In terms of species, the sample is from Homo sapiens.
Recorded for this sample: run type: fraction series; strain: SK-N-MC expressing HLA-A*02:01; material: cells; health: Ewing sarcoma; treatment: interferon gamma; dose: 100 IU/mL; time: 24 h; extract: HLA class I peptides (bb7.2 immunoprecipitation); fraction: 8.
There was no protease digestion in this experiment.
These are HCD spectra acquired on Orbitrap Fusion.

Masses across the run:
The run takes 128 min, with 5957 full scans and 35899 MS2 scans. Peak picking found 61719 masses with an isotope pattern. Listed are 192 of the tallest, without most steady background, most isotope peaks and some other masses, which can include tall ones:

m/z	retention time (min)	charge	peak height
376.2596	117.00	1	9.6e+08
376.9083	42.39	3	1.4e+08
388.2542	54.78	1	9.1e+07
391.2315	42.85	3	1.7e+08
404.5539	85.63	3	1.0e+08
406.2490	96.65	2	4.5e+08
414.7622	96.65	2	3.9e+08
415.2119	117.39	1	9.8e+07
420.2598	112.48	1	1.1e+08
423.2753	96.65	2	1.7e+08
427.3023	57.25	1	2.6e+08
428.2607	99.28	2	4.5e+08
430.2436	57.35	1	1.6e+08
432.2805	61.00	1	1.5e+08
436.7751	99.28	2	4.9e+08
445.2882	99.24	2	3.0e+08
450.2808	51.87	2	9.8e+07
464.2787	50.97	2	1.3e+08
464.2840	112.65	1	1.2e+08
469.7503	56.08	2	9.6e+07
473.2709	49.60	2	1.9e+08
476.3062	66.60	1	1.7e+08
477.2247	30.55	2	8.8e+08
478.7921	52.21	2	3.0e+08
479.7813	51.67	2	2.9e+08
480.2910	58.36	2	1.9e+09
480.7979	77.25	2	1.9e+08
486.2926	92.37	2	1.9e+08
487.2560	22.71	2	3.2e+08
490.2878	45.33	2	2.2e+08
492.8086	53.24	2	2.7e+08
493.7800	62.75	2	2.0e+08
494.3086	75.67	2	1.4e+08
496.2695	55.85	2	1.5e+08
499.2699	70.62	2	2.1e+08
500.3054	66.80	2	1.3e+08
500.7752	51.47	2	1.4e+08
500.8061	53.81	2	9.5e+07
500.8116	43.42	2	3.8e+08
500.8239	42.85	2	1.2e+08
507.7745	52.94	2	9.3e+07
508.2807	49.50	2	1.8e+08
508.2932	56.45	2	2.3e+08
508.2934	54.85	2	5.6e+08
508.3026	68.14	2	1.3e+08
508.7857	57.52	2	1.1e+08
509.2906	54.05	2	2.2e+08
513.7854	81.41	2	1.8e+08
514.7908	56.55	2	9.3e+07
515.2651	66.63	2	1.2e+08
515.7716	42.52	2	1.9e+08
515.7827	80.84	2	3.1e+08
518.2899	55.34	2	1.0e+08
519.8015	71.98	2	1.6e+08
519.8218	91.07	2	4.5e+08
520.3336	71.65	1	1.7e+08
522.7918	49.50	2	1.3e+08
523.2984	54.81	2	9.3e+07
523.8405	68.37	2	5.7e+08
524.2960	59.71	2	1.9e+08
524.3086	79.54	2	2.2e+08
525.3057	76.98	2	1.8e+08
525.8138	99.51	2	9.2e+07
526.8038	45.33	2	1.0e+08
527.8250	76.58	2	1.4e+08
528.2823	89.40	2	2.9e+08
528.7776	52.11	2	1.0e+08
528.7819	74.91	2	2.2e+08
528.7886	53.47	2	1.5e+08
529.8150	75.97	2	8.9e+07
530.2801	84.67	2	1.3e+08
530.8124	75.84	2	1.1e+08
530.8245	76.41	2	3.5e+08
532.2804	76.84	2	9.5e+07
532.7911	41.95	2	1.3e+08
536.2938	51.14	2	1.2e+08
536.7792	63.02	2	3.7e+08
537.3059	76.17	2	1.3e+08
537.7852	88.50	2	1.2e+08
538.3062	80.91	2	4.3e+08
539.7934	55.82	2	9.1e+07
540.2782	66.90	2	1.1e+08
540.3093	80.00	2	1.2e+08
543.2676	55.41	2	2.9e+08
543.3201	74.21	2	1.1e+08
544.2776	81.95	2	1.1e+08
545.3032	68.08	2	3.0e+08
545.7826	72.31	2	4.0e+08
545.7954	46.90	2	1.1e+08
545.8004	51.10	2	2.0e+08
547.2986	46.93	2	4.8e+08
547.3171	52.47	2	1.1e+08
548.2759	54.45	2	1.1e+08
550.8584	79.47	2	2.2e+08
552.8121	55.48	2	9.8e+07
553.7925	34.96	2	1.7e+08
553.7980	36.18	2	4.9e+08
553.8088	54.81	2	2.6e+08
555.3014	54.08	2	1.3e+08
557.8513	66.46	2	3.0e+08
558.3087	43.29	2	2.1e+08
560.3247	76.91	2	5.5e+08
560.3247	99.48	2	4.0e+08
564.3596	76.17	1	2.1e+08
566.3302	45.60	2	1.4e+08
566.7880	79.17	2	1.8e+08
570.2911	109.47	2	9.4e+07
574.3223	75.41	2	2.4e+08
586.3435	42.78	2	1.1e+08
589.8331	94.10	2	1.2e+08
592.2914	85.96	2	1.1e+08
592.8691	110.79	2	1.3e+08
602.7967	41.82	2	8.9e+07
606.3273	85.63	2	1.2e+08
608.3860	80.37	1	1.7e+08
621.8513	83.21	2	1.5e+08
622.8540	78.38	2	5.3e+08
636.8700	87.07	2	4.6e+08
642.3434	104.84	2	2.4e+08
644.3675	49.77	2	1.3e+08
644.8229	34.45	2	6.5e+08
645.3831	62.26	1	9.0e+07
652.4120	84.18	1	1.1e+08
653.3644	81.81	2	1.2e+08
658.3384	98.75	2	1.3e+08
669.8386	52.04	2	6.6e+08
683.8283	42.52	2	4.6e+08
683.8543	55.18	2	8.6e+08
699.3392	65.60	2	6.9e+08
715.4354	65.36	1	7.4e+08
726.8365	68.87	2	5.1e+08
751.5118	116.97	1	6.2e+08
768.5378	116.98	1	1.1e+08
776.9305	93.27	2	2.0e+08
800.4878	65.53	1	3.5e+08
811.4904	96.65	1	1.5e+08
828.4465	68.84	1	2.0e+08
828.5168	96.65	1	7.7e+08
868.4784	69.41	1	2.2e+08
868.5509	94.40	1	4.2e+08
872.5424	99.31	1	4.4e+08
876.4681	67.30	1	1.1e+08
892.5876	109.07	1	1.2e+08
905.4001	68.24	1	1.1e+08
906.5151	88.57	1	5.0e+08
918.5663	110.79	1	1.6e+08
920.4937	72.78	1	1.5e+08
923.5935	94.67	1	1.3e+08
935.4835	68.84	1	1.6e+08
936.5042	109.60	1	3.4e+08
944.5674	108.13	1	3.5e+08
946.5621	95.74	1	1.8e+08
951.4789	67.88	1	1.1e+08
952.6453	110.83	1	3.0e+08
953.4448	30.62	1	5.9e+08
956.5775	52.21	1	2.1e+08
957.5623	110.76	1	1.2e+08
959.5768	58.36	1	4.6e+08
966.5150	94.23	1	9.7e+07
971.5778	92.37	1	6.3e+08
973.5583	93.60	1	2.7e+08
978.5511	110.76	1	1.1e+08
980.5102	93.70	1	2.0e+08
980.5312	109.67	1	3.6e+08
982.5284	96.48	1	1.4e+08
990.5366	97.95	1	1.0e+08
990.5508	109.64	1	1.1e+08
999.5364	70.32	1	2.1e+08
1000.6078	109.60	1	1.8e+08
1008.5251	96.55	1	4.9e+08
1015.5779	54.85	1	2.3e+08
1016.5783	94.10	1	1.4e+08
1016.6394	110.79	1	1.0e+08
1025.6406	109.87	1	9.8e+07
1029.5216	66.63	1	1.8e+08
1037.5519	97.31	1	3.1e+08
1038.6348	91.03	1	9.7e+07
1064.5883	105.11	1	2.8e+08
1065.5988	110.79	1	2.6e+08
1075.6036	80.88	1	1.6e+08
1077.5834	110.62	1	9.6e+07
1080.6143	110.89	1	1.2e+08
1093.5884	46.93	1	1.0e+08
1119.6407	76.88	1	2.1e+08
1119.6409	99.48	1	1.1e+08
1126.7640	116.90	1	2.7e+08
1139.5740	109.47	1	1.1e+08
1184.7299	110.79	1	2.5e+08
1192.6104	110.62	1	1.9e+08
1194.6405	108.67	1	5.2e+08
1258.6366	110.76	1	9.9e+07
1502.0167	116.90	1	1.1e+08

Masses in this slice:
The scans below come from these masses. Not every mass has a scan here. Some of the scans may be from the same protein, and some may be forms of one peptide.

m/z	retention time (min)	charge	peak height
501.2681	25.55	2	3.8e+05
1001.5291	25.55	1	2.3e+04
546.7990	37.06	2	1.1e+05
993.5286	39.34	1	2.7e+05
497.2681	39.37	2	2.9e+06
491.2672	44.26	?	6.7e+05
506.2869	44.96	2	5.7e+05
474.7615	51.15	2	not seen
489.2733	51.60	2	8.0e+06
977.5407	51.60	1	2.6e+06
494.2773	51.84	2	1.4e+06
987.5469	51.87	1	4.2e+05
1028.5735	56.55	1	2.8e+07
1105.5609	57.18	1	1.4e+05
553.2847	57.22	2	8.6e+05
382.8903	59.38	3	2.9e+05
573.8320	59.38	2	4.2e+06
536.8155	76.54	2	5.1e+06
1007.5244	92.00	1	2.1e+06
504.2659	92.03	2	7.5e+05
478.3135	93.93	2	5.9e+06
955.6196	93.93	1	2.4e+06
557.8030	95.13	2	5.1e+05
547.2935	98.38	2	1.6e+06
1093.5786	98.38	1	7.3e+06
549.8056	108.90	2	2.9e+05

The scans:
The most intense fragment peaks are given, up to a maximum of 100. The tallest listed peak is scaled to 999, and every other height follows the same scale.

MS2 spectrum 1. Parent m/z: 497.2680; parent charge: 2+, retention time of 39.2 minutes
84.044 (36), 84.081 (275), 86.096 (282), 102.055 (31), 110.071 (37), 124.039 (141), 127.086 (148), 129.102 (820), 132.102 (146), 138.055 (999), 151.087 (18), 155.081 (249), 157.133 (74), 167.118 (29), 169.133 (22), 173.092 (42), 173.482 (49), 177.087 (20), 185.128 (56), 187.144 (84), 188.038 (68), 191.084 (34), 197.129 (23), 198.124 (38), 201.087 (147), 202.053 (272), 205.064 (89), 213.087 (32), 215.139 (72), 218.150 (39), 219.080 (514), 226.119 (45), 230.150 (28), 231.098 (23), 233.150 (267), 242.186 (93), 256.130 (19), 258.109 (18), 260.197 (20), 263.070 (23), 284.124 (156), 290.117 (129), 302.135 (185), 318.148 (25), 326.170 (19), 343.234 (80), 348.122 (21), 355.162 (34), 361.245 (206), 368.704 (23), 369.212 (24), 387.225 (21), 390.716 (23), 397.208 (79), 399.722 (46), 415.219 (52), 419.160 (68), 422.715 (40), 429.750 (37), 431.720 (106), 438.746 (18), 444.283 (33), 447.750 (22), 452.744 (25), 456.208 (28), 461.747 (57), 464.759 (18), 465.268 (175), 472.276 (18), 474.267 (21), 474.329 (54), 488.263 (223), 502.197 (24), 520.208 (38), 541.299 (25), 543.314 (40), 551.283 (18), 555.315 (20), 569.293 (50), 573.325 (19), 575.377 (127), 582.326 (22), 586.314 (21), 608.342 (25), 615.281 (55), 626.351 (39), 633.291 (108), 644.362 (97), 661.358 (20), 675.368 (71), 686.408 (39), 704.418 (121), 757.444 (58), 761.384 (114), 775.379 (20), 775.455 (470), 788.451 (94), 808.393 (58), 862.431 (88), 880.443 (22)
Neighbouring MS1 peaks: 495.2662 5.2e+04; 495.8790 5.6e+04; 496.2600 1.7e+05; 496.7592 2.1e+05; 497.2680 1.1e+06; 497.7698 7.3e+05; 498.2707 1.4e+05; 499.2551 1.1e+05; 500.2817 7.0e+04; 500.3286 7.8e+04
Assignment: AM(+15.99)AETLKTL
Estimated confidence: high
Protein: Ran GTPase-activating protein 1 (RANGAP1, P46060)
Interpreted peaks:
  132.102 y1
  233.150 y2
  361.245 y3
  474.329 y4
  575.377 y5
  704.418 y6
  775.455 y7
  461.747 y8(2+)
  219.080 b2
  290.117 b3
  419.160 b4
  520.208 b5
  633.291 b6
  761.384 b7
  862.431 b8
  431.720 b8(2+)
  215.139 y2-H2O
  343.234 y3-H2O
  686.408 y6-H2O
  757.444 y7-H2O
  429.750 y8-CH4SO(2+)
  452.744 y8-H2O(2+)
  155.081 b2-CH4SO
  226.119 b3-CH4SO
  355.162 b4-CH4SO
  456.208 b5-CH4SO
  502.197 b5-H2O
  569.293 b6-CH4SO
  615.281 b6-H2O
  422.715 b8-H2O(2+)
  191.084 a2
  465.268 precursor-CH4SO(2+)
  488.263 precursor-H2O(2+)
  284.124 int. AET-H2O
  302.135 int. AET
  348.122 int. M(+15.99)AE
  415.219 int. AETL
  444.283 int. TLKT
  472.276 int. ETLK
  84.044 Imm-E-H2O
  84.081 Imm-K-NH3
  86.096 Imm-L/I
  102.055 Imm-E

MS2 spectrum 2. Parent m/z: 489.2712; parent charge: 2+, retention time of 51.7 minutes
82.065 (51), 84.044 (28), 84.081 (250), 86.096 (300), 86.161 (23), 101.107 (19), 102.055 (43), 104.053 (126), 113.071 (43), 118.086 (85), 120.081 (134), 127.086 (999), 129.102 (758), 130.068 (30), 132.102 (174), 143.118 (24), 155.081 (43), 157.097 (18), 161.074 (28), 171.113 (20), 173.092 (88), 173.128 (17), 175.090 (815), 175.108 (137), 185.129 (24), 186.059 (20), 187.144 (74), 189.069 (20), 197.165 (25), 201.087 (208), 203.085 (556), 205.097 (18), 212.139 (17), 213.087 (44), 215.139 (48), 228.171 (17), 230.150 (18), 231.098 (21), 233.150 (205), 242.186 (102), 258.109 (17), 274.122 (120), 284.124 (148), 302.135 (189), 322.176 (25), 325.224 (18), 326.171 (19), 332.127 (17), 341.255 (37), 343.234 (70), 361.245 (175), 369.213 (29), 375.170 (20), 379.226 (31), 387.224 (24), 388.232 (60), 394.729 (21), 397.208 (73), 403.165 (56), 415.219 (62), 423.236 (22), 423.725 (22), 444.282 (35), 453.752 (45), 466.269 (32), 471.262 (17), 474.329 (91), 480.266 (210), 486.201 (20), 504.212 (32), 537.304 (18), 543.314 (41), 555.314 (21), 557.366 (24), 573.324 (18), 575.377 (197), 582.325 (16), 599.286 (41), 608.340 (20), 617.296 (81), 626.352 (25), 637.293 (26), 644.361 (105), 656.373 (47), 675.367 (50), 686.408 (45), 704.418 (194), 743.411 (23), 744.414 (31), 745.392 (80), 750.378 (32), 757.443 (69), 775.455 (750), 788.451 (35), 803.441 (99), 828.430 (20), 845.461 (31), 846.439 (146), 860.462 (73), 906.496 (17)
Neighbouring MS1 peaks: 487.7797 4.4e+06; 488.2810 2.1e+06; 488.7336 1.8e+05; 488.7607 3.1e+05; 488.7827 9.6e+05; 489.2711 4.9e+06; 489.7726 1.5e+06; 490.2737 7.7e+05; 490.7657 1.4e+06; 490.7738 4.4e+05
Relative to scan 1, this peptide measures about 15.99 Da lighter. Shared peaks include that scan's y1, y2, y3, y4, y5, y6 and y7. Moved by the same mass: scan 1's b2 to 203.085, b3 to 274.122, b4 to 403.165, b5 to 504.212, b6 to 617.296.
Assignment: AMAETLKTL
Estimated confidence: high
Protein: Ran GTPase-activating protein 1 (RANGAP1, P46060)
Interpreted peaks:
  132.102 y1
  233.150 y2
  361.245 y3
  474.329 y4
  575.377 y5
  704.418 y6
  775.455 y7
  388.232 y7(2+)
  906.496 y8
  453.752 y8(2+)
  203.085 b2
  274.122 b3
  403.165 b4
  504.212 b5
  617.296 b6
  745.392 b7
  846.439 b8
  423.725 b8(2+)
  215.139 y2-H2O
  343.234 y3-H2O
  557.366 y5-H2O
  686.408 y6-H2O
  757.443 y7-H2O
  379.226 y7-H2O(2+)
  486.201 b5-H2O
  599.286 b6-H2O
  828.430 b8-H2O
  175.090 a2
  375.170 a4
  480.266 precursor-H2O(2+)
  173.092 int. AE-CO
  201.087 int. AE
  212.139 int. KT-H2O
  213.087 int. ET-H2O
  230.150 int. KT
  231.098 int. ET
  242.186 int. LK
  284.124 int. AET-H2O
  302.135 int. AET
  332.127 int. MAE
  415.219 int. AETL
  444.282 int. TLKT
  84.044 Imm-E-H2O
  84.081 Imm-K-NH3
  86.096 Imm-L/I
  101.107 Imm-K
  102.055 Imm-E
  104.053 Imm-M
Looks chimeric with: KVIGNGSFGV/2 at m/z 489.27, with y1 118.086, y2 175.108, b2 228.171, y3 322.176, b3 341.255, y7 637.293, b7 656.373, y8 750.378, b8 803.441, b9 860.462

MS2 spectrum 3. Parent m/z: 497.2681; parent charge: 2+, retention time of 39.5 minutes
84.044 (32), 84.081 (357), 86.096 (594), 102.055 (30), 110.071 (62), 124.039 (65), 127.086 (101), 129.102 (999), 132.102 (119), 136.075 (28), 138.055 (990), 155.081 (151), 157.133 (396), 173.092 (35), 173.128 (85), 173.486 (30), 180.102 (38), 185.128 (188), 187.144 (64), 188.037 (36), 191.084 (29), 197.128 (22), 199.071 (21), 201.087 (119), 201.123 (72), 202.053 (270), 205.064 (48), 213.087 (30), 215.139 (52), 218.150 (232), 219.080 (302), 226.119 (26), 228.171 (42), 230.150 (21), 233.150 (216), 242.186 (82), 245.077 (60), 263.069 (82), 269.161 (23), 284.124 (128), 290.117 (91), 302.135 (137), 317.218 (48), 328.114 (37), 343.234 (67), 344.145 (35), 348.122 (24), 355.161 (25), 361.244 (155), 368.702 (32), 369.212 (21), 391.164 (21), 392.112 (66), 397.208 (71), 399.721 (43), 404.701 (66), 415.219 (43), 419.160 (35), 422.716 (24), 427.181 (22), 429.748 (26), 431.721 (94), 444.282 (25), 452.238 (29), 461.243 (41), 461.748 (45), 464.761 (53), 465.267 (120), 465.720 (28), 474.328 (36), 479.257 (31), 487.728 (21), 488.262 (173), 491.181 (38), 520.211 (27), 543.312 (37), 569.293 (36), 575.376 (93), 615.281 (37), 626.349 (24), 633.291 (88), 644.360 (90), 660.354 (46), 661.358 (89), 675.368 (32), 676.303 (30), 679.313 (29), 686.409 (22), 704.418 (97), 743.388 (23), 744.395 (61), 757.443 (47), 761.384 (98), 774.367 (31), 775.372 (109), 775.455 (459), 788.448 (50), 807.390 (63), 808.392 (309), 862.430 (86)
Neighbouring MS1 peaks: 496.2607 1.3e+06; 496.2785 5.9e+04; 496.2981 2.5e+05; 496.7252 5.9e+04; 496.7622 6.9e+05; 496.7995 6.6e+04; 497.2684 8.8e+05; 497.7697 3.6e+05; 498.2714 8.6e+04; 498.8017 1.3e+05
Same precursor as scan 1 and at about the same time. Shared peaks include scan 1's y1, y2, y3, y4, y5, y6, y7 and y8(2+).
Assignment: AM(+15.99)AETLKTL
Estimated confidence: high
Protein: Ran GTPase-activating protein 1 (RANGAP1, P46060)
Interpreted peaks:
  132.102 y1
  233.150 y2
  361.244 y3
  474.328 y4
  575.376 y5
  704.418 y6
  775.455 y7
  461.748 y8(2+)
  219.080 b2
  290.117 b3
  419.160 b4
  520.211 b5
  633.291 b6
  761.384 b7
  862.430 b8
  431.721 b8(2+)
  215.139 y2-H2O
  343.234 y3-H2O
  686.409 y6-H2O
  757.443 y7-H2O
  429.748 y8-CH4SO(2+)
  155.081 b2-CH4SO
  226.119 b3-CH4SO
  355.161 b4-CH4SO
  569.293 b6-CH4SO
  615.281 b6-H2O
  422.716 b8-H2O(2+)
  191.084 a2
  391.164 a4
  465.267 precursor-CH4SO(2+)
  488.262 precursor-H2O(2+)
  284.124 int. AET-H2O
  302.135 int. AET
  348.122 int. M(+15.99)AE
  415.219 int. AETL
  444.282 int. TLKT
  84.044 Imm-E-H2O
  84.081 Imm-K-NH3
  86.096 Imm-L/I
  102.055 Imm-E
Looks chimeric with: ALM(+15.99)DEVVKA/2 at m/z 496.26, with b2 185.128, y2 218.150, y3 317.218, y6 660.354, b7 774.367, y7 807.390

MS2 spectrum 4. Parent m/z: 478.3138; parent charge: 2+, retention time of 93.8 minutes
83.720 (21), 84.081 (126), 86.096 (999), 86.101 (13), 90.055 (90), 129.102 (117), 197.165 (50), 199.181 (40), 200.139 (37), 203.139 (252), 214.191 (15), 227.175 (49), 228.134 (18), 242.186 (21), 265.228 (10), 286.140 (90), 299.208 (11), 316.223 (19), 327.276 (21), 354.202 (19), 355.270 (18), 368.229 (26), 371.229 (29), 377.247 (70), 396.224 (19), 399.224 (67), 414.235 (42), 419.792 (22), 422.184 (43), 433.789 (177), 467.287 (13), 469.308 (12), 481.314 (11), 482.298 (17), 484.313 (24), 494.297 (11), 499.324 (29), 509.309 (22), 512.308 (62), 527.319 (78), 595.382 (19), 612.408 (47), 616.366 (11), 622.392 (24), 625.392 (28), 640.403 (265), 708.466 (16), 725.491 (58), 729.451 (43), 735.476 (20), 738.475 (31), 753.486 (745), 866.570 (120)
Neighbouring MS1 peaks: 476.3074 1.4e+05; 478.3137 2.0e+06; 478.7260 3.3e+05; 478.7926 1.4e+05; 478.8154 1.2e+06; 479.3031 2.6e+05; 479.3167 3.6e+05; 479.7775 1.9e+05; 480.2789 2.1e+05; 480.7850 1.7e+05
Assignment: KLGDLLLLA
Estimated confidence: high
Protein: Proline-rich protein 5-like (PRR5L, Q6MZQ0)
Interpreted peaks:
  90.055 y1
  203.139 y2
  316.223 y3
  242.186 b2
  299.208 b3
  414.235 b4
  527.319 b5
  640.403 b6
  753.486 b7
  377.247 b7(2+)
  866.570 b8
  433.789 b8(2+)
  396.224 b4-H2O
  509.309 b5-H2O
  622.392 b6-H2O
  735.476 b7-H2O
  214.191 a2
  499.324 a5
  612.408 a6
  725.491 a7
  469.308 precursor-H2O(2+)
  199.181 int. LL-CO
  227.175 int. LL
  286.140 int. LGD
  399.224 int. LGDL
  84.081 Imm-K-NH3
  86.096 Imm-L/I

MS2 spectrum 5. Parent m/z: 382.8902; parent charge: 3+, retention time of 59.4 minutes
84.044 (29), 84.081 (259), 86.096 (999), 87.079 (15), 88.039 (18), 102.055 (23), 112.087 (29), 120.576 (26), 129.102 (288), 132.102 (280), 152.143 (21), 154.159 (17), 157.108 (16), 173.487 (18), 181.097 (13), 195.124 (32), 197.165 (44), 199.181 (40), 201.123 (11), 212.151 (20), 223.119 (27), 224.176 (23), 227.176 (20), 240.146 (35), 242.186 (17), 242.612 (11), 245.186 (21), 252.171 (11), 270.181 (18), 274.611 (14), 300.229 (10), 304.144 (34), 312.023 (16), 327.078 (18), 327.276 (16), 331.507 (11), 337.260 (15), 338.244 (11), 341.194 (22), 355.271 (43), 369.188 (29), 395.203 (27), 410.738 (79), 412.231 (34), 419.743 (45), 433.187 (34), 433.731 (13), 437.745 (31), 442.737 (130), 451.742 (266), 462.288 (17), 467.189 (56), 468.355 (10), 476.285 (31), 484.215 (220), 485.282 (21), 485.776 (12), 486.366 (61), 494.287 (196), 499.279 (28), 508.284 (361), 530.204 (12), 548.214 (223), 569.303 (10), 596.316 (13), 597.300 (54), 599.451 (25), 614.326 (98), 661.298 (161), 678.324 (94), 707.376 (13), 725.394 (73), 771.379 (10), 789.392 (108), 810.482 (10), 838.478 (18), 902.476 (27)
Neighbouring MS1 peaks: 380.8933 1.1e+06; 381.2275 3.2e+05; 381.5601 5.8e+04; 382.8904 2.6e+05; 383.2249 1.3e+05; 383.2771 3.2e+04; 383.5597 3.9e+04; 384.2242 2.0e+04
Assignment: RM(+15.99)EDIKILI
Estimated confidence: high
Protein: Hypoxia-inducible factor 1-alpha (HIF1A, Q16665)
Interpreted peaks:
  132.102 y1
  245.186 y2
  486.366 y4
  599.451 y5
  300.229 y5(2+)
  304.144 b2
  433.187 b3
  548.214 b4
  274.611 b4(2+)
  661.298 b5
  789.392 b6
  395.203 b6(2+)
  902.476 b7
  451.742 b7(2+)
  508.284 b8(2+)
  227.176 y2-H2O
  468.355 y4-H2O
  240.146 b2-CH4SO
  369.188 b3-CH4SO
  484.215 b4-CH4SO
  530.204 b4-H2O
  597.300 b5-CH4SO
  725.394 b6-CH4SO
  771.379 b6-H2O
  838.478 b7-CH4SO
  442.737 b7-H2O(2+)
  499.279 b8-H2O(2+)
  242.186 int. IK
  355.271 int. IKI
  84.044 Imm-E-H2O
  84.081 Imm-K-NH3
  86.096 Imm-L/I
  88.039 Imm-D
  102.055 Imm-E
  112.087 Imm-R-NH3

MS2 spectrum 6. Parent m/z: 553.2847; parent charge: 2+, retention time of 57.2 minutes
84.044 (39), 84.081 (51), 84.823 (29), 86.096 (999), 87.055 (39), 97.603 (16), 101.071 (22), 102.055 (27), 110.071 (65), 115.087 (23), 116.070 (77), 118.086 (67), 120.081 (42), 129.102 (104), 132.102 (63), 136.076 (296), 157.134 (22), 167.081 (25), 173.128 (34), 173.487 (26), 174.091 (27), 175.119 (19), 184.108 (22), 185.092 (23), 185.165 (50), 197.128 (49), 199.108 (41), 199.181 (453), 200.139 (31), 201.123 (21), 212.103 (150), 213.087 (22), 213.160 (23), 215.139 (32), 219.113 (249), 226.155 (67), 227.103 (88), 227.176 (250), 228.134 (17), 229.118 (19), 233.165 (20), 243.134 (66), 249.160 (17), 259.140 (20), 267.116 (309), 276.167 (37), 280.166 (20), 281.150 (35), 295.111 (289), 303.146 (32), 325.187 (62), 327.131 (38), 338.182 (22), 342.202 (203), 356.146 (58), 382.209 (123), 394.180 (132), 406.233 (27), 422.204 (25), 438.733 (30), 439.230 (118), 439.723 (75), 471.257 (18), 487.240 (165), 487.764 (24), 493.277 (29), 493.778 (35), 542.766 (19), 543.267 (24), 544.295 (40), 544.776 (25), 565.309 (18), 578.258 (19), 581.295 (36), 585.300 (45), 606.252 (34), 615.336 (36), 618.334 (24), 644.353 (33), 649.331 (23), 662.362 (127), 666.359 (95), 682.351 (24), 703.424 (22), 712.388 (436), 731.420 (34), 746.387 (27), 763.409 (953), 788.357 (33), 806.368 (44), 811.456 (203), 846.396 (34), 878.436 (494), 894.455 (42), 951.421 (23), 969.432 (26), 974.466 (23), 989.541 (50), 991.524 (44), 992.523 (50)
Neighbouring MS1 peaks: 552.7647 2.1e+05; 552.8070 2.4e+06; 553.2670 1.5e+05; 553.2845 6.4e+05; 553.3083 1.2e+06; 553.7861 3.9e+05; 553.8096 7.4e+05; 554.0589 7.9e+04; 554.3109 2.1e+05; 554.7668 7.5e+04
Assignment: YMVPKPEEI
Estimated confidence: high
Protein: Lipid scramblase CLPTM1L (CLPTM1L, Q96KA5)
Interpreted peaks:
  132.102 y1
  487.240 y4
  615.336 y5
  712.388 y6
  811.456 y7
  406.233 y7(2+)
  295.111 b2
  394.180 b3
  974.466 b8
  243.134 y2-H2O
  267.116 a2
  544.776 precursor-NH3(2+)
  356.146 int. PEE
  581.295 int. PKPEE
  84.044 Imm-E-H2O
  84.081 Imm-K-NH3
  86.096 Imm-L/I
  102.055 Imm-E
  136.076 Imm-Y

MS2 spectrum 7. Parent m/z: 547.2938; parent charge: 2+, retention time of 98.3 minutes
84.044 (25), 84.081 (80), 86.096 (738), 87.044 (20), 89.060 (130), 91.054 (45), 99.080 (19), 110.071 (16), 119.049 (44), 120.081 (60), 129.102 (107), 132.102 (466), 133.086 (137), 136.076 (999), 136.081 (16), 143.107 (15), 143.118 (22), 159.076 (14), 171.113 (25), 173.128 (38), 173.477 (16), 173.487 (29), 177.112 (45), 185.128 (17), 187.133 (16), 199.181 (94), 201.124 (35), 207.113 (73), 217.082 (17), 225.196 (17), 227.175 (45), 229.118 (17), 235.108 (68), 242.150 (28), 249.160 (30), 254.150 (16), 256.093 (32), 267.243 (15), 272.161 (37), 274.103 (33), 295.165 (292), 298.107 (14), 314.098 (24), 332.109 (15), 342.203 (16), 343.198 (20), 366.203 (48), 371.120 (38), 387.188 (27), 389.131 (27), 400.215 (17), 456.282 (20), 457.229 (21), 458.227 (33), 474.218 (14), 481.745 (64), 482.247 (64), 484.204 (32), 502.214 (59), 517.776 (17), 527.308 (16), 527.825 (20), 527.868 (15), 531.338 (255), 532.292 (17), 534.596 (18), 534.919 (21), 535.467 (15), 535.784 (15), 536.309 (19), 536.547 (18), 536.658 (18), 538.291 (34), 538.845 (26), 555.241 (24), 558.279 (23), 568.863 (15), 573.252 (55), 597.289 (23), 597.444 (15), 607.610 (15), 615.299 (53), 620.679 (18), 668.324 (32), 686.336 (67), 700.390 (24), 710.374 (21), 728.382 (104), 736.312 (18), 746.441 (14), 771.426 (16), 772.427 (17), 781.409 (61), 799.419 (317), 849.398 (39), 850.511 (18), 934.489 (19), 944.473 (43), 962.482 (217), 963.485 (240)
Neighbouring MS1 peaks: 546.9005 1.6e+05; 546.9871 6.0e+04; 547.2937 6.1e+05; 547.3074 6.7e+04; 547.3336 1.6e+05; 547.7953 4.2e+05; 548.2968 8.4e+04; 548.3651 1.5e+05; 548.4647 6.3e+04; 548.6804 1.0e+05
Assignment: LLDDTGLAYI
Estimated confidence: high
Protein: CCR4-NOT transcription complex subunit 9 (CNOT9, Q92600)
Interpreted peaks:
  132.102 y1
  295.165 y2
  366.203 y3
  536.309 y5
  227.175 b2
  342.203 b3
  457.229 b4
  558.279 b5
  615.299 b6
  728.382 b7
  799.419 b8
  962.482 b9
  849.398 y8-H2O
  597.289 b6-H2O
  710.374 b7-H2O
  781.409 b8-H2O
  944.473 b9-H2O
  199.181 a2
  700.390 a7
  771.426 a8
  934.489 a9
  538.291 precursor-H2O(2+)
  143.118 int. GL-CO
  159.076 int. TG
  171.113 int. GL
  185.128 int. LA
  201.124 int. LD-CO
  207.113 int. AY-CO
  217.082 int. DT
  229.118 int. LD
  235.108 int. AY
  242.150 int. GLA
  254.150 int. TGL-H2O
  256.093 int. DTG-H2O
  272.161 int. TGL
  274.103 int. DTG
  314.098 int. DDT-H2O
  332.109 int. DDT
  343.198 int. TGLA
  387.188 int. DTGL
  389.131 int. DDTG
  86.096 Imm-L/I
  136.076 Imm-Y
  963.485 b9 isotope

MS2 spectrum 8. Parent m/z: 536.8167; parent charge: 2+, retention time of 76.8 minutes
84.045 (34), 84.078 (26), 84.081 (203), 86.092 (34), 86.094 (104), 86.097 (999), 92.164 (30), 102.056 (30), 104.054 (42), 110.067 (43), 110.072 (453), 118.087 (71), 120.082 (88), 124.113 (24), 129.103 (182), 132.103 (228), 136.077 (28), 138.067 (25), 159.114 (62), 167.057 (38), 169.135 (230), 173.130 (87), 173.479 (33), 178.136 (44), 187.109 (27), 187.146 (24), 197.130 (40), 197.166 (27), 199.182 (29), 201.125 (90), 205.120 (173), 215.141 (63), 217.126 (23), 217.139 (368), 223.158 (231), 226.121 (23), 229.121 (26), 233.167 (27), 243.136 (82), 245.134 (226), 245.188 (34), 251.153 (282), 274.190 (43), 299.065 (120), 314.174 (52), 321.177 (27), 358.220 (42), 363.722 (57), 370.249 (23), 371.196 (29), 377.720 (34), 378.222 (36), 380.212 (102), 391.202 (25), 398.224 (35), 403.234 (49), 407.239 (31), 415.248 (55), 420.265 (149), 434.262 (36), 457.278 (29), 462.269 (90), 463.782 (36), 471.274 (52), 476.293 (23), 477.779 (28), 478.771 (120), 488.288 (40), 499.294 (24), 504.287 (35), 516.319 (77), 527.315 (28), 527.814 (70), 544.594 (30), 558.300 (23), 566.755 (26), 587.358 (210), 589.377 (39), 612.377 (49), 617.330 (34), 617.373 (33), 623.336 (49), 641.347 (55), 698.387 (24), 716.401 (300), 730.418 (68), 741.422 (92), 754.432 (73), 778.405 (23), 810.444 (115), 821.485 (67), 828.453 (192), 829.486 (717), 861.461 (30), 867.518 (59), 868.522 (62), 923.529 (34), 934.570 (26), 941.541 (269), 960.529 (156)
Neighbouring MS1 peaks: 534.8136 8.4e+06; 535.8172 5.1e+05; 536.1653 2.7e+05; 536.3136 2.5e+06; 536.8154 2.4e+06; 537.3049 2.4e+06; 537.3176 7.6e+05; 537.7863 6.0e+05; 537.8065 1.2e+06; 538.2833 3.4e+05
Assignment: KLQELESLI
Estimated confidence: high
Protein: Laminin subunit gamma-1 (LAMC1, P11047)
Interpreted peaks:
  132.103 y1
  245.188 y2
  370.249 b3
  499.294 b4
  612.377 b5
  741.422 b6
  828.453 b7
  941.541 b8
  471.274 b8(2+)
  810.444 b7-H2O
  923.529 b8-H2O
  462.269 b8-H2O(2+)
  527.814 precursor-H2O(2+)
  371.196 int. LQE
  84.045 Imm-E-H2O
  84.081 Imm-K-NH3
  86.097 Imm-L/I
  102.056 Imm-E
Looks chimeric with: IMLEALERV/2 at m/z 537.31, with y1 118.087, b2 245.134, y2 274.190, b3 358.220, y3 403.234, y4 516.319, b5 558.300, y5 587.358, y6 716.401, y7 829.486, y8 960.529

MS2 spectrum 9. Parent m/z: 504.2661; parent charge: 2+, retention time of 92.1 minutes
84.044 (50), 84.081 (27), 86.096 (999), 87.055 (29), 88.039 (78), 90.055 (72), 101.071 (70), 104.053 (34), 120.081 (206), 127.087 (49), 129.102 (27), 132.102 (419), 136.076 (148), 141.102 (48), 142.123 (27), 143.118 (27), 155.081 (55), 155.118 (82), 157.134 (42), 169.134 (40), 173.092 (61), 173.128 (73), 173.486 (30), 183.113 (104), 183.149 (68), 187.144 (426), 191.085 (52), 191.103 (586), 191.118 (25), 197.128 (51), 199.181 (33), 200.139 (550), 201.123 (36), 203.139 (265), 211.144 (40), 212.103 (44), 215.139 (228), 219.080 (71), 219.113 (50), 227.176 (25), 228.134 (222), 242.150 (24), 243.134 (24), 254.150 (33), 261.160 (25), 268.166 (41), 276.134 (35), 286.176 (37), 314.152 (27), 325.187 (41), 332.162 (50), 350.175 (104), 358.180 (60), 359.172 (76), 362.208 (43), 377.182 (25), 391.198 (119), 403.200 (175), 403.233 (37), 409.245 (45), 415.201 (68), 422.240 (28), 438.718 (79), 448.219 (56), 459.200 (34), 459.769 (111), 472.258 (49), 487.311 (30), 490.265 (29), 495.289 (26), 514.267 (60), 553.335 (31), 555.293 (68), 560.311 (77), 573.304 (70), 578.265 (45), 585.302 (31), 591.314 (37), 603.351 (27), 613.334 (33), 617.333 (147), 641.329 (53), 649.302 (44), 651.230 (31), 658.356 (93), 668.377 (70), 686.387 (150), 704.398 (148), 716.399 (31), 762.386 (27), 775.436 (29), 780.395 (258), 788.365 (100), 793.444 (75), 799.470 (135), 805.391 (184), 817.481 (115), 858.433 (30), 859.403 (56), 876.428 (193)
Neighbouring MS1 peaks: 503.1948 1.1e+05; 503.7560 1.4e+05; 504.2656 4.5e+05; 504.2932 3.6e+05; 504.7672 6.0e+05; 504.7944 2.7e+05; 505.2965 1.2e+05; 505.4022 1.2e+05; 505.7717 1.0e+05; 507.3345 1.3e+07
Assignment: NLYGPLM(+15.99)AL
Estimated confidence: high
Protein: Ran GTPase-activating protein 1 (RANGAP1, P46060)
Interpreted peaks:
  132.102 y1
  203.139 y2
  350.175 y3
  560.311 y5
  617.333 y6
  780.395 y7
  228.134 b2
  391.198 b3
  448.219 b4
  658.356 b6
  805.391 b7
  876.428 b8
  286.176 y3-CH4SO
  332.162 y3-H2O
  553.335 y6-CH4SO
  716.399 y7-CH4SO
  641.329 b6-NH3
  788.365 b7-NH3
  859.403 b8-NH3
  87.055 a1
  200.139 a2
  127.087 int. GP-CO
  155.081 int. GP
  183.149 int. PL-CO
  191.085 int. M(+15.99)A-CO
  211.144 int. PL
  219.080 int. M(+15.99)A
  268.166 int. GPL
  358.180 int. PLM(+15.99)
  415.201 int. GPLM(+15.99)
  86.096 Imm-L/I
  104.053 Imm-M
  136.076 Imm-Y
Looks chimeric with: TIFAGTLITA/2 at m/z 504.29, with y1 90.055, y2 191.103, b2 215.139, b3 362.208, b5 490.265, b6 591.314, b7 704.398, y8 793.444, b8 817.481

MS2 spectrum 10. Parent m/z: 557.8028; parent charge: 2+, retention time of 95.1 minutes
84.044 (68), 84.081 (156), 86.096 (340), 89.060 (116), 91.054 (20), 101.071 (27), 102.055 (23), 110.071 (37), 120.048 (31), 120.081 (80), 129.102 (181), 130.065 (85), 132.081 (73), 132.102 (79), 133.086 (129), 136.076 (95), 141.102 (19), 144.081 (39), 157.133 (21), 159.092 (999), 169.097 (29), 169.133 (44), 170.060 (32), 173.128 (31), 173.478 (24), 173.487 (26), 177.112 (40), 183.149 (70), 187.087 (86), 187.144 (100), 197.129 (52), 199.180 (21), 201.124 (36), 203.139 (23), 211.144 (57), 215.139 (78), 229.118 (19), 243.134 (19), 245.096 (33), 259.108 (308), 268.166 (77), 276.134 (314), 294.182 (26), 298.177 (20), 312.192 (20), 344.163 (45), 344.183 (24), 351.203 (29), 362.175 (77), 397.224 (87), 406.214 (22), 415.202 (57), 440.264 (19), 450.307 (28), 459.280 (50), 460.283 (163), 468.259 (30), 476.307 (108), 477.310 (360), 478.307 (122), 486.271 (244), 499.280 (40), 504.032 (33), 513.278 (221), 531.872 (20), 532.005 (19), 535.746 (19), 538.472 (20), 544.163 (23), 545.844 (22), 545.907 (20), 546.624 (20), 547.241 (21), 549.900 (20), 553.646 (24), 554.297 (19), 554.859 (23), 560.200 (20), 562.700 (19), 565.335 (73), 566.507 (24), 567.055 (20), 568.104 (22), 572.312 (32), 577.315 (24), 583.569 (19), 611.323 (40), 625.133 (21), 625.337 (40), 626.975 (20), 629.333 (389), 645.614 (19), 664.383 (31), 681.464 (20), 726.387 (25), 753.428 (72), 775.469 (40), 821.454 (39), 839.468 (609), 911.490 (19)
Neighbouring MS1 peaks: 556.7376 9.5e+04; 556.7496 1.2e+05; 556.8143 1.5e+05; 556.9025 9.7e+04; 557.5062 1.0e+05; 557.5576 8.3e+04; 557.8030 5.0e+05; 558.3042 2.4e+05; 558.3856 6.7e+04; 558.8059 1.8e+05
Assignment: TLM(+15.99)PVAPLWA
Estimated confidence: high
Protein: Sodium- and chloride-dependent creatine transporter 1 (SLC6A8, P48029)
Interpreted peaks:
  276.134 y2
  486.271 y4
  753.428 y7
  215.139 b2
  362.175 b3
  629.333 b6
  726.387 b7
  839.468 b8
  468.259 y4-H2O
  197.129 b2-H2O
  298.177 b3-CH4SO
  344.163 b3-H2O
  565.335 b6-CH4SO
  611.323 b6-H2O
  775.469 b8-CH4SO
  821.454 b8-H2O
  187.144 a2
  141.102 int. AP-CO
  169.097 int. AP
  183.149 int. PL-CO
  211.144 int. PL
  245.096 int. M(+15.99)P
  268.166 int. PVA
  397.224 int. PLW
  415.202 int. M(+15.99)PVA
  664.383 int. PVAPLW
  86.096 Imm-L/I
  159.092 Imm-W

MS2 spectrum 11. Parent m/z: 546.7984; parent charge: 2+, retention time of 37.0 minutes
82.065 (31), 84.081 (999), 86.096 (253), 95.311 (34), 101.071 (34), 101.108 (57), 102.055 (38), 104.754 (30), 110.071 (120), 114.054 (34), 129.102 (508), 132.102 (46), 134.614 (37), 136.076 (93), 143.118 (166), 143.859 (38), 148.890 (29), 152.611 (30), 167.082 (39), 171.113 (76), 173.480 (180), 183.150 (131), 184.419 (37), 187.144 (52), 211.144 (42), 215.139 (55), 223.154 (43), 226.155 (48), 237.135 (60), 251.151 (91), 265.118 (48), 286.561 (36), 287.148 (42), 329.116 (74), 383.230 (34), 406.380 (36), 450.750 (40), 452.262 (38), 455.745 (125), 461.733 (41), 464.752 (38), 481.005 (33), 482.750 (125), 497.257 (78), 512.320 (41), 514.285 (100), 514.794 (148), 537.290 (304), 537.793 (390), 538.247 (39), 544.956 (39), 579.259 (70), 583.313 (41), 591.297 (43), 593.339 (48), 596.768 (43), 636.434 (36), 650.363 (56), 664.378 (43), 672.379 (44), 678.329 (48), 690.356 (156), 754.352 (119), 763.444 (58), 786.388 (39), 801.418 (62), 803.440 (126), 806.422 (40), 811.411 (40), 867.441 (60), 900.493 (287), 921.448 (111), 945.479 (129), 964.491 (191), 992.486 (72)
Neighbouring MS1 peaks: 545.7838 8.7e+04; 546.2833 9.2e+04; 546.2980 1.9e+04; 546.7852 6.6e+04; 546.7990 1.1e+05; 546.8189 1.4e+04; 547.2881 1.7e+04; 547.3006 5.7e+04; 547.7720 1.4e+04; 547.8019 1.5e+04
Assignment: unidentified

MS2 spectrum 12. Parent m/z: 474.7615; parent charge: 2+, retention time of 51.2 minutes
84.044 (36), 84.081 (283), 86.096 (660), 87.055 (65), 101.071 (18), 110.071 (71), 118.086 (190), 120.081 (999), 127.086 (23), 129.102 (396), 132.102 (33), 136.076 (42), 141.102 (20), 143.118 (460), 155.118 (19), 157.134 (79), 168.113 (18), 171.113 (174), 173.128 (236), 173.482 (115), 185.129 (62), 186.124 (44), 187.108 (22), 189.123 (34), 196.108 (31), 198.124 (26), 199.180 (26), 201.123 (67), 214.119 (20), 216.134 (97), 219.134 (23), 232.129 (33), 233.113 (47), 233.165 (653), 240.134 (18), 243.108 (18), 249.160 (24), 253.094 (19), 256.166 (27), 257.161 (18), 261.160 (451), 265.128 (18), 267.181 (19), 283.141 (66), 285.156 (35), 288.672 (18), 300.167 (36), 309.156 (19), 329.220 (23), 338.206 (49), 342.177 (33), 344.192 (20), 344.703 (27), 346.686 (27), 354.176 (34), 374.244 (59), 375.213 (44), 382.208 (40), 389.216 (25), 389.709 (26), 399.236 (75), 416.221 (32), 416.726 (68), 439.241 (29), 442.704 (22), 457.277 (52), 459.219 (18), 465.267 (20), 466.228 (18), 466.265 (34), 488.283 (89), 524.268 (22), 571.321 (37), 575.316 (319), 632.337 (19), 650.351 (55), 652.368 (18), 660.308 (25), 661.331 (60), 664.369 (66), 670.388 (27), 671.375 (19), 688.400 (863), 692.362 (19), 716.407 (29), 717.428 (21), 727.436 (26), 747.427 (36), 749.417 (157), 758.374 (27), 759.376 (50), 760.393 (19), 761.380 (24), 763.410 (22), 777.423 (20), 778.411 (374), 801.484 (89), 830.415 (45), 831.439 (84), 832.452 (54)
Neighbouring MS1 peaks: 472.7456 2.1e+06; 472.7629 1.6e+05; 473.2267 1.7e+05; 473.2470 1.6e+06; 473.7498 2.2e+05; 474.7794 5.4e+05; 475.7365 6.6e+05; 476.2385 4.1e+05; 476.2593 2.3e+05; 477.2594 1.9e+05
Assignment: AVNGKVFDV
Estimated confidence: fairly high
Protein: Membrane-associated progesterone receptor component 2 (PGRMC2, O15173)
Interpreted peaks:
  118.086 y1
  233.113 y2
  664.369 y6
  778.411 y7
  389.709 y7(2+)
  439.241 y8(2+)
  171.113 b2
  285.156 b3
  342.177 b4
  716.407 b7
  831.439 b8
  416.221 b8(2+)
  760.393 y7-H2O
  761.380 y7-NH3
  143.118 a2
  257.161 a3
  300.167 int. NGK
  399.236 int. VNGK
  84.081 Imm-K-NH3
  87.055 Imm-N
  120.081 Imm-F

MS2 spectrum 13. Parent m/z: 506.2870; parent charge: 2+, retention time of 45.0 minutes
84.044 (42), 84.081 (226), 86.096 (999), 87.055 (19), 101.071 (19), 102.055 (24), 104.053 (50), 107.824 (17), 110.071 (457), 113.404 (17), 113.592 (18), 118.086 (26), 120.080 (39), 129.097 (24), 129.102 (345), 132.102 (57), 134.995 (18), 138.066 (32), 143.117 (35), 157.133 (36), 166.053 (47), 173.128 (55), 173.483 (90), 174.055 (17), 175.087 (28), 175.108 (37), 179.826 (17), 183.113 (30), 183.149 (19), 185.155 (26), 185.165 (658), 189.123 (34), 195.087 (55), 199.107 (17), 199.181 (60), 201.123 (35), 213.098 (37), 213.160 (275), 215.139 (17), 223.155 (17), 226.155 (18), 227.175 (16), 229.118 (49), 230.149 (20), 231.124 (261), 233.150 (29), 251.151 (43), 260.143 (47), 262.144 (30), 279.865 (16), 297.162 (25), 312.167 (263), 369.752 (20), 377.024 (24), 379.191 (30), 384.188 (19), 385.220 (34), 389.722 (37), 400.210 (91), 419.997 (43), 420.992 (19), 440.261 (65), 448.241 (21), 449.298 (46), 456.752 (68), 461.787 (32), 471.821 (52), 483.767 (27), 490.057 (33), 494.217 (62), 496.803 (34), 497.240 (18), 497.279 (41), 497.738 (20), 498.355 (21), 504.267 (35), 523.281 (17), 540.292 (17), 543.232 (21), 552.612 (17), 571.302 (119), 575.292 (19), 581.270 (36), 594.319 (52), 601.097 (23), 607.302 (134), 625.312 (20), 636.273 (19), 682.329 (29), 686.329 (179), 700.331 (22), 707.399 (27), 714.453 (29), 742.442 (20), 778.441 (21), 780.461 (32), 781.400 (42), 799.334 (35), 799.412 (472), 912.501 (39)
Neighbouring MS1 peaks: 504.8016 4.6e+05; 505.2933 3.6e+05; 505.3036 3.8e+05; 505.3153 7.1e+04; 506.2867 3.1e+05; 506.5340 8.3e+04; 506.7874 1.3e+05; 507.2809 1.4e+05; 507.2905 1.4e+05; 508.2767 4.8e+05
Assignment: VILDMKHGV
Estimated confidence: high
Protein: Transmembrane emp24 domain-containing protein 10 (TMED10, P49755)
Interpreted peaks:
  118.086 y1
  175.108 y2
  312.167 y3
  440.261 y4
  571.302 y5
  686.329 y6
  799.412 y7
  400.210 y7(2+)
  912.501 y8
  456.752 y8(2+)
  213.160 b2
  781.400 y7-H2O
  448.241 y8-NH3(2+)
  185.165 a2
  497.279 precursor-H2O(2+)
  195.087 int. HG
  199.181 int. IL-CO
  201.123 int. LD-CO
  227.175 int. IL
  229.118 int. LD
  260.143 int. MK
  84.081 Imm-K-NH3
  86.096 Imm-L/I
  104.053 Imm-M
  110.071 Imm-H

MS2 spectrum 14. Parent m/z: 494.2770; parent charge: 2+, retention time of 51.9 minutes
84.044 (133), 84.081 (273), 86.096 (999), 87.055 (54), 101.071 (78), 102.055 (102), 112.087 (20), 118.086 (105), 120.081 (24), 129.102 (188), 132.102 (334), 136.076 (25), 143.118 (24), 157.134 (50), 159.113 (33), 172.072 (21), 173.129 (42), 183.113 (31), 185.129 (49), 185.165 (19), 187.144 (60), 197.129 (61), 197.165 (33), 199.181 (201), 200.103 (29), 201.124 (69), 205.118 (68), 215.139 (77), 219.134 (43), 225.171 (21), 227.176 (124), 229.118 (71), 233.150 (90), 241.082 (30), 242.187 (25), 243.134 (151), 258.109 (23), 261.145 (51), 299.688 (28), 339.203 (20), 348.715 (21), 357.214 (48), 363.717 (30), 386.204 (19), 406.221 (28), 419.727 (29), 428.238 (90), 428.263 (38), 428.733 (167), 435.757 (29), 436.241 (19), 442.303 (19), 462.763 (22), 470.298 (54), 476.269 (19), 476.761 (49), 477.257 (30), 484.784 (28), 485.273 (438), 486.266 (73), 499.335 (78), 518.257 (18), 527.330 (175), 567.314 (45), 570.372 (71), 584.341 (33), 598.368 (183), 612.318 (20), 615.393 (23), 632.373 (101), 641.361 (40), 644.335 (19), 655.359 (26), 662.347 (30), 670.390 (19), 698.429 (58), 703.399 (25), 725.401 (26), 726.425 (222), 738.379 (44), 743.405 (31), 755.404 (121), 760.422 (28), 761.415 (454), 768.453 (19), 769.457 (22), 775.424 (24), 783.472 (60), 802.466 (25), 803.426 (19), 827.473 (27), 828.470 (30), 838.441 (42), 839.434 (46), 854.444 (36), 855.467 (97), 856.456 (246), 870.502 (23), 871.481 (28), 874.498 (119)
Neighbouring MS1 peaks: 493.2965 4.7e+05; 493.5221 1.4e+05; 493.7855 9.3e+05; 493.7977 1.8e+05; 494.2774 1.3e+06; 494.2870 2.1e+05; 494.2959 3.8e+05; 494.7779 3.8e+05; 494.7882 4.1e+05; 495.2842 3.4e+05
Assignment: KLDLNGNTL
Estimated confidence: high
Protein: Ran GTPase-activating protein 1 (RANGAP1, P46060)
Interpreted peaks:
  132.102 y1
  233.150 y2
  518.257 y5
  242.187 b2
  357.214 b3
  470.298 b4
  584.341 b5
  641.361 b6
  755.404 b7
  856.456 b8
  428.733 b8(2+)
  215.139 y2-H2O
  386.204 y4-H2O
  339.203 b3-H2O
  567.314 b5-NH3
  738.379 b7-NH3
  838.441 b8-H2O
  839.434 b8-NH3
  419.727 b8-H2O(2+)
  442.303 a4
  485.273 precursor-H2O(2+)
  84.081 Imm-K-NH3
  86.096 Imm-L/I
  87.055 Imm-N
Looks chimeric with: ILEGRTISV/2 at m/z 494.30, with y1 118.086, y2 205.118, b2 227.176, y6 632.373, b6 670.390, y7 761.415, b7 783.472, b8 870.502, y8 874.498

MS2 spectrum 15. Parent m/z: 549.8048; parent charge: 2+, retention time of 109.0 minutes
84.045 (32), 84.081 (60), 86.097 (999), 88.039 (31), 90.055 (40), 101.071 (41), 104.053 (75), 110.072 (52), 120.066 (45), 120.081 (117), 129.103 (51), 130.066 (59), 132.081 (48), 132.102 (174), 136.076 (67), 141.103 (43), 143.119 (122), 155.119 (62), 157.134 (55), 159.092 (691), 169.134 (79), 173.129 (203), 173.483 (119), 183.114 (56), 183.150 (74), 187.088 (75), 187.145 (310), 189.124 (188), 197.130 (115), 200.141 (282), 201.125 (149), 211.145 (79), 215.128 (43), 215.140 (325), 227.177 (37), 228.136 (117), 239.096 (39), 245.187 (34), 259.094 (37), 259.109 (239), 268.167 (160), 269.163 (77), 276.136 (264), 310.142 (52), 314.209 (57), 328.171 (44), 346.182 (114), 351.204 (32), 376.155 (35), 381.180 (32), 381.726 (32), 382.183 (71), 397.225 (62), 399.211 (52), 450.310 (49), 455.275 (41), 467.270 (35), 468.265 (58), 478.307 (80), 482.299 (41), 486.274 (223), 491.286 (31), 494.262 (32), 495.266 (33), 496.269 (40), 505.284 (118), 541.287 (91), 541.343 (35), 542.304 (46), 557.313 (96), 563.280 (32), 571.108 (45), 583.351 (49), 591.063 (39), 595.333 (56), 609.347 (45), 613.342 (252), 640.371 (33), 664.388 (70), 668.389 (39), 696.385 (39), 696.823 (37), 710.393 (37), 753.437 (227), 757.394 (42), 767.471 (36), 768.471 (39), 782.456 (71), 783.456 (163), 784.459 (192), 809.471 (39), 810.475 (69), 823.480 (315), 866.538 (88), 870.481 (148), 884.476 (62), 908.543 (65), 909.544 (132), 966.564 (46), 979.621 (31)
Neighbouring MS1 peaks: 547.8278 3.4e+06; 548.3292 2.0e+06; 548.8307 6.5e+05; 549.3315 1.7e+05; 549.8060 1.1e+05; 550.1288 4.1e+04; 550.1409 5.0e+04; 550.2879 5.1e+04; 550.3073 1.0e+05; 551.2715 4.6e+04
Against scan 10, this peptide measures about 16.00 Da lighter. Recurring here: scan 10's b2, y2, y4 and y7. Shifted by that mass: scan 10's b3 to 346.182, b6 to 613.342, b7 to 710.393, b8 to 823.480.
Assignment: TLMPVAPLWA
Estimated confidence: high
Protein: Sodium- and chloride-dependent creatine transporter 1 (SLC6A8, P48029)
Interpreted peaks:
  90.055 y1
  276.136 y2
  486.274 y4
  557.313 y5
  753.437 y7
  884.476 y8
  215.140 b2
  346.182 b3
  542.304 b5
  613.342 b6
  710.393 b7
  823.480 b8
  468.265 y4-H2O
  197.130 b2-H2O
  328.171 b3-H2O
  595.333 b6-H2O
  187.145 a2
  183.150 int. PL-CO
  211.145 int. PL
  268.167 int. PVA
  397.225 int. PLW
  399.211 int. MPVA
  478.307 int. PVAPL
  664.388 int. PVAPLW
  86.097 Imm-L/I
  104.053 Imm-M
  159.092 Imm-W
Looks chimeric with: ALIEGVGILLT/2 at m/z 549.84, with y1 120.066, b6 583.351, b7 640.371, b9 866.538, b10 979.621

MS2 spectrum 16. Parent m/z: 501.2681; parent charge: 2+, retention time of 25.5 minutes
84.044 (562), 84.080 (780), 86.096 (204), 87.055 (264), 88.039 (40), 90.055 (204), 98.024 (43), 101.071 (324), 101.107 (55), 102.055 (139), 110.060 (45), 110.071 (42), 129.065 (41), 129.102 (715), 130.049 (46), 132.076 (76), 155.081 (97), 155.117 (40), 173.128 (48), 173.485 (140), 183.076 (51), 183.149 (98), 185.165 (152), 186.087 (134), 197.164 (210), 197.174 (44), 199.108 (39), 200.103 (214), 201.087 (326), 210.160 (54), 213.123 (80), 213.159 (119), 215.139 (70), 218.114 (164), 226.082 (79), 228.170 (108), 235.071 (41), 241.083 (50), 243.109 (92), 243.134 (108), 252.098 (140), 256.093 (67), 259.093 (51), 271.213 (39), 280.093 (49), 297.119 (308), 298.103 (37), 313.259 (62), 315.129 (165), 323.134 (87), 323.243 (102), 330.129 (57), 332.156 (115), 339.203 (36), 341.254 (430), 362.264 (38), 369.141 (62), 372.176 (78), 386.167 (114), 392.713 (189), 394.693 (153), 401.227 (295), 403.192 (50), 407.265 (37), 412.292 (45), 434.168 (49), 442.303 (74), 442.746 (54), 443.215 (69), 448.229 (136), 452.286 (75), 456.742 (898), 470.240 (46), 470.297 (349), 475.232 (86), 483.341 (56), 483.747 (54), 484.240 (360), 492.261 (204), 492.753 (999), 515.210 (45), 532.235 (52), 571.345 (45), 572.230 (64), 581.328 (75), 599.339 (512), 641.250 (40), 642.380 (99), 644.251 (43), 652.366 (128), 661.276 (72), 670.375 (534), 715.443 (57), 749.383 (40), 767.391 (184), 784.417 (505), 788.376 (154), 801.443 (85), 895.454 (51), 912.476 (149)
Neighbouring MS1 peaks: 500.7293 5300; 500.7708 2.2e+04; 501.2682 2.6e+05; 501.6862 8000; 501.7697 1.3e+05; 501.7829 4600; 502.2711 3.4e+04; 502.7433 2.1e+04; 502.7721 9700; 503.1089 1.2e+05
Assignment: KVLEEANQA
Estimated confidence: high
Protein: Probable ATP-dependent RNA helicase DDX17 (DDX17, Q92841)
Interpreted peaks:
  90.055 y1
  218.114 y2
  332.156 y3
  403.192 y4
  532.235 y5
  661.276 y6
  228.170 b2
  341.254 b3
  470.297 b4
  599.339 b5
  670.375 b6
  784.417 b7
  392.713 b7(2+)
  912.476 b8
  456.742 b8(2+)
  200.103 y2-H2O
  201.087 y2-NH3
  315.129 y3-NH3
  386.167 y4-NH3
  515.210 y5-NH3
  644.251 y6-NH3
  210.160 b2-H2O
  323.243 b3-H2O
  452.286 b4-H2O
  581.328 b5-H2O
  652.366 b6-H2O
  767.391 b7-NH3
  895.454 b8-NH3
  448.229 b8-NH3(2+)
  101.107 a1
  313.259 a3
  442.303 a4
  571.345 a5
  642.380 a6
  492.261 precursor-H2O(2+)
  492.753 precursor-NH3(2+)
  185.165 int. VL-CO
  186.087 int. AN
  213.159 int. VL
  215.139 int. LE-CO
  241.083 int. EE-H2O
  243.109 int. NQ
  243.134 int. LE
  259.093 int. EE
  330.129 int. EEA
  372.176 int. LEE
  443.215 int. LEEA
  84.044 Imm-E-H2O
  84.080 Imm-K-NH3
  86.096 Imm-L/I
  87.055 Imm-N
  101.071 Imm-Q
  102.055 Imm-E

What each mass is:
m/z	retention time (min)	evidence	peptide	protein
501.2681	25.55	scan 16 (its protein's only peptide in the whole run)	KVLEEANQA	DDX17 (rests on one peptide)
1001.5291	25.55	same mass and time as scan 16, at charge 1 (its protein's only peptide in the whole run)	KVLEEANQA	DDX17 (rests on one peptide)
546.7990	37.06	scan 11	unlabelled	-
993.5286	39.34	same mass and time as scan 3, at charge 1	AM(+15.99)AETLKTL	RANGAP1
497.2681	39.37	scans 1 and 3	AM(+15.99)AETLKTL	RANGAP1
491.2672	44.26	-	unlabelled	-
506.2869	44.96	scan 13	VILDMKHGV	TMED10
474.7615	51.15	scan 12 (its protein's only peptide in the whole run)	AVNGKVFDV	PGRMC2 (rests on one peptide)
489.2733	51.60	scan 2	AMAETLKTL	RANGAP1
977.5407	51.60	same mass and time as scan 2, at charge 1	AMAETLKTL	RANGAP1
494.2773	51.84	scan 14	KLDLNGNTL	RANGAP1
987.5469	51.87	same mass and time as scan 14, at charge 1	KLDLNGNTL	RANGAP1
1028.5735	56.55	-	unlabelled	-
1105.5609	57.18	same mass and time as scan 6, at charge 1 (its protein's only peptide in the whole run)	YMVPKPEEI	CLPTM1L (rests on one peptide)
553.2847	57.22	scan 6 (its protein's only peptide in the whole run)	YMVPKPEEI	CLPTM1L (rests on one peptide)
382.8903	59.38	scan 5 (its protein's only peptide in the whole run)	RM(+15.99)EDIKILI	HIF1A (rests on one peptide)
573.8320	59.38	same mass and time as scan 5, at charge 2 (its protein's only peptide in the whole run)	RM(+15.99)EDIKILI	HIF1A (rests on one peptide)
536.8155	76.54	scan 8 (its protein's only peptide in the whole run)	KLQELESLI	LAMC1 (rests on one peptide)
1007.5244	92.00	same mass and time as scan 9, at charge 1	NLYGPLM(+15.99)AL	RANGAP1
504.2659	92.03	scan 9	NLYGPLM(+15.99)AL	RANGAP1
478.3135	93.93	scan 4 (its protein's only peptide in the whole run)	KLGDLLLLA	PRR5L (rests on one peptide)
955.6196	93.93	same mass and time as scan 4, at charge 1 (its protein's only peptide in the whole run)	KLGDLLLLA	PRR5L (rests on one peptide)
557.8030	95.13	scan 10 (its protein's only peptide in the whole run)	TLM(+15.99)PVAPLWA	SLC6A8 (rests on one peptide)
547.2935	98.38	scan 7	LLDDTGLAYI	CNOT9
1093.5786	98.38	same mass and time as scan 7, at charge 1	LLDDTGLAYI	CNOT9
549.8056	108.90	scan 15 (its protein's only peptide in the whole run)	TLMPVAPLWA	SLC6A8 (rests on one peptide)

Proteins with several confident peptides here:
- Scans 1, 2, 3, 9 and 14: 3 peptides of Ran GTPase-activating protein 1 (RANGAP1, P46060). These scans cover residues 255-263, 325-333 and 534-542 of its 587 residues.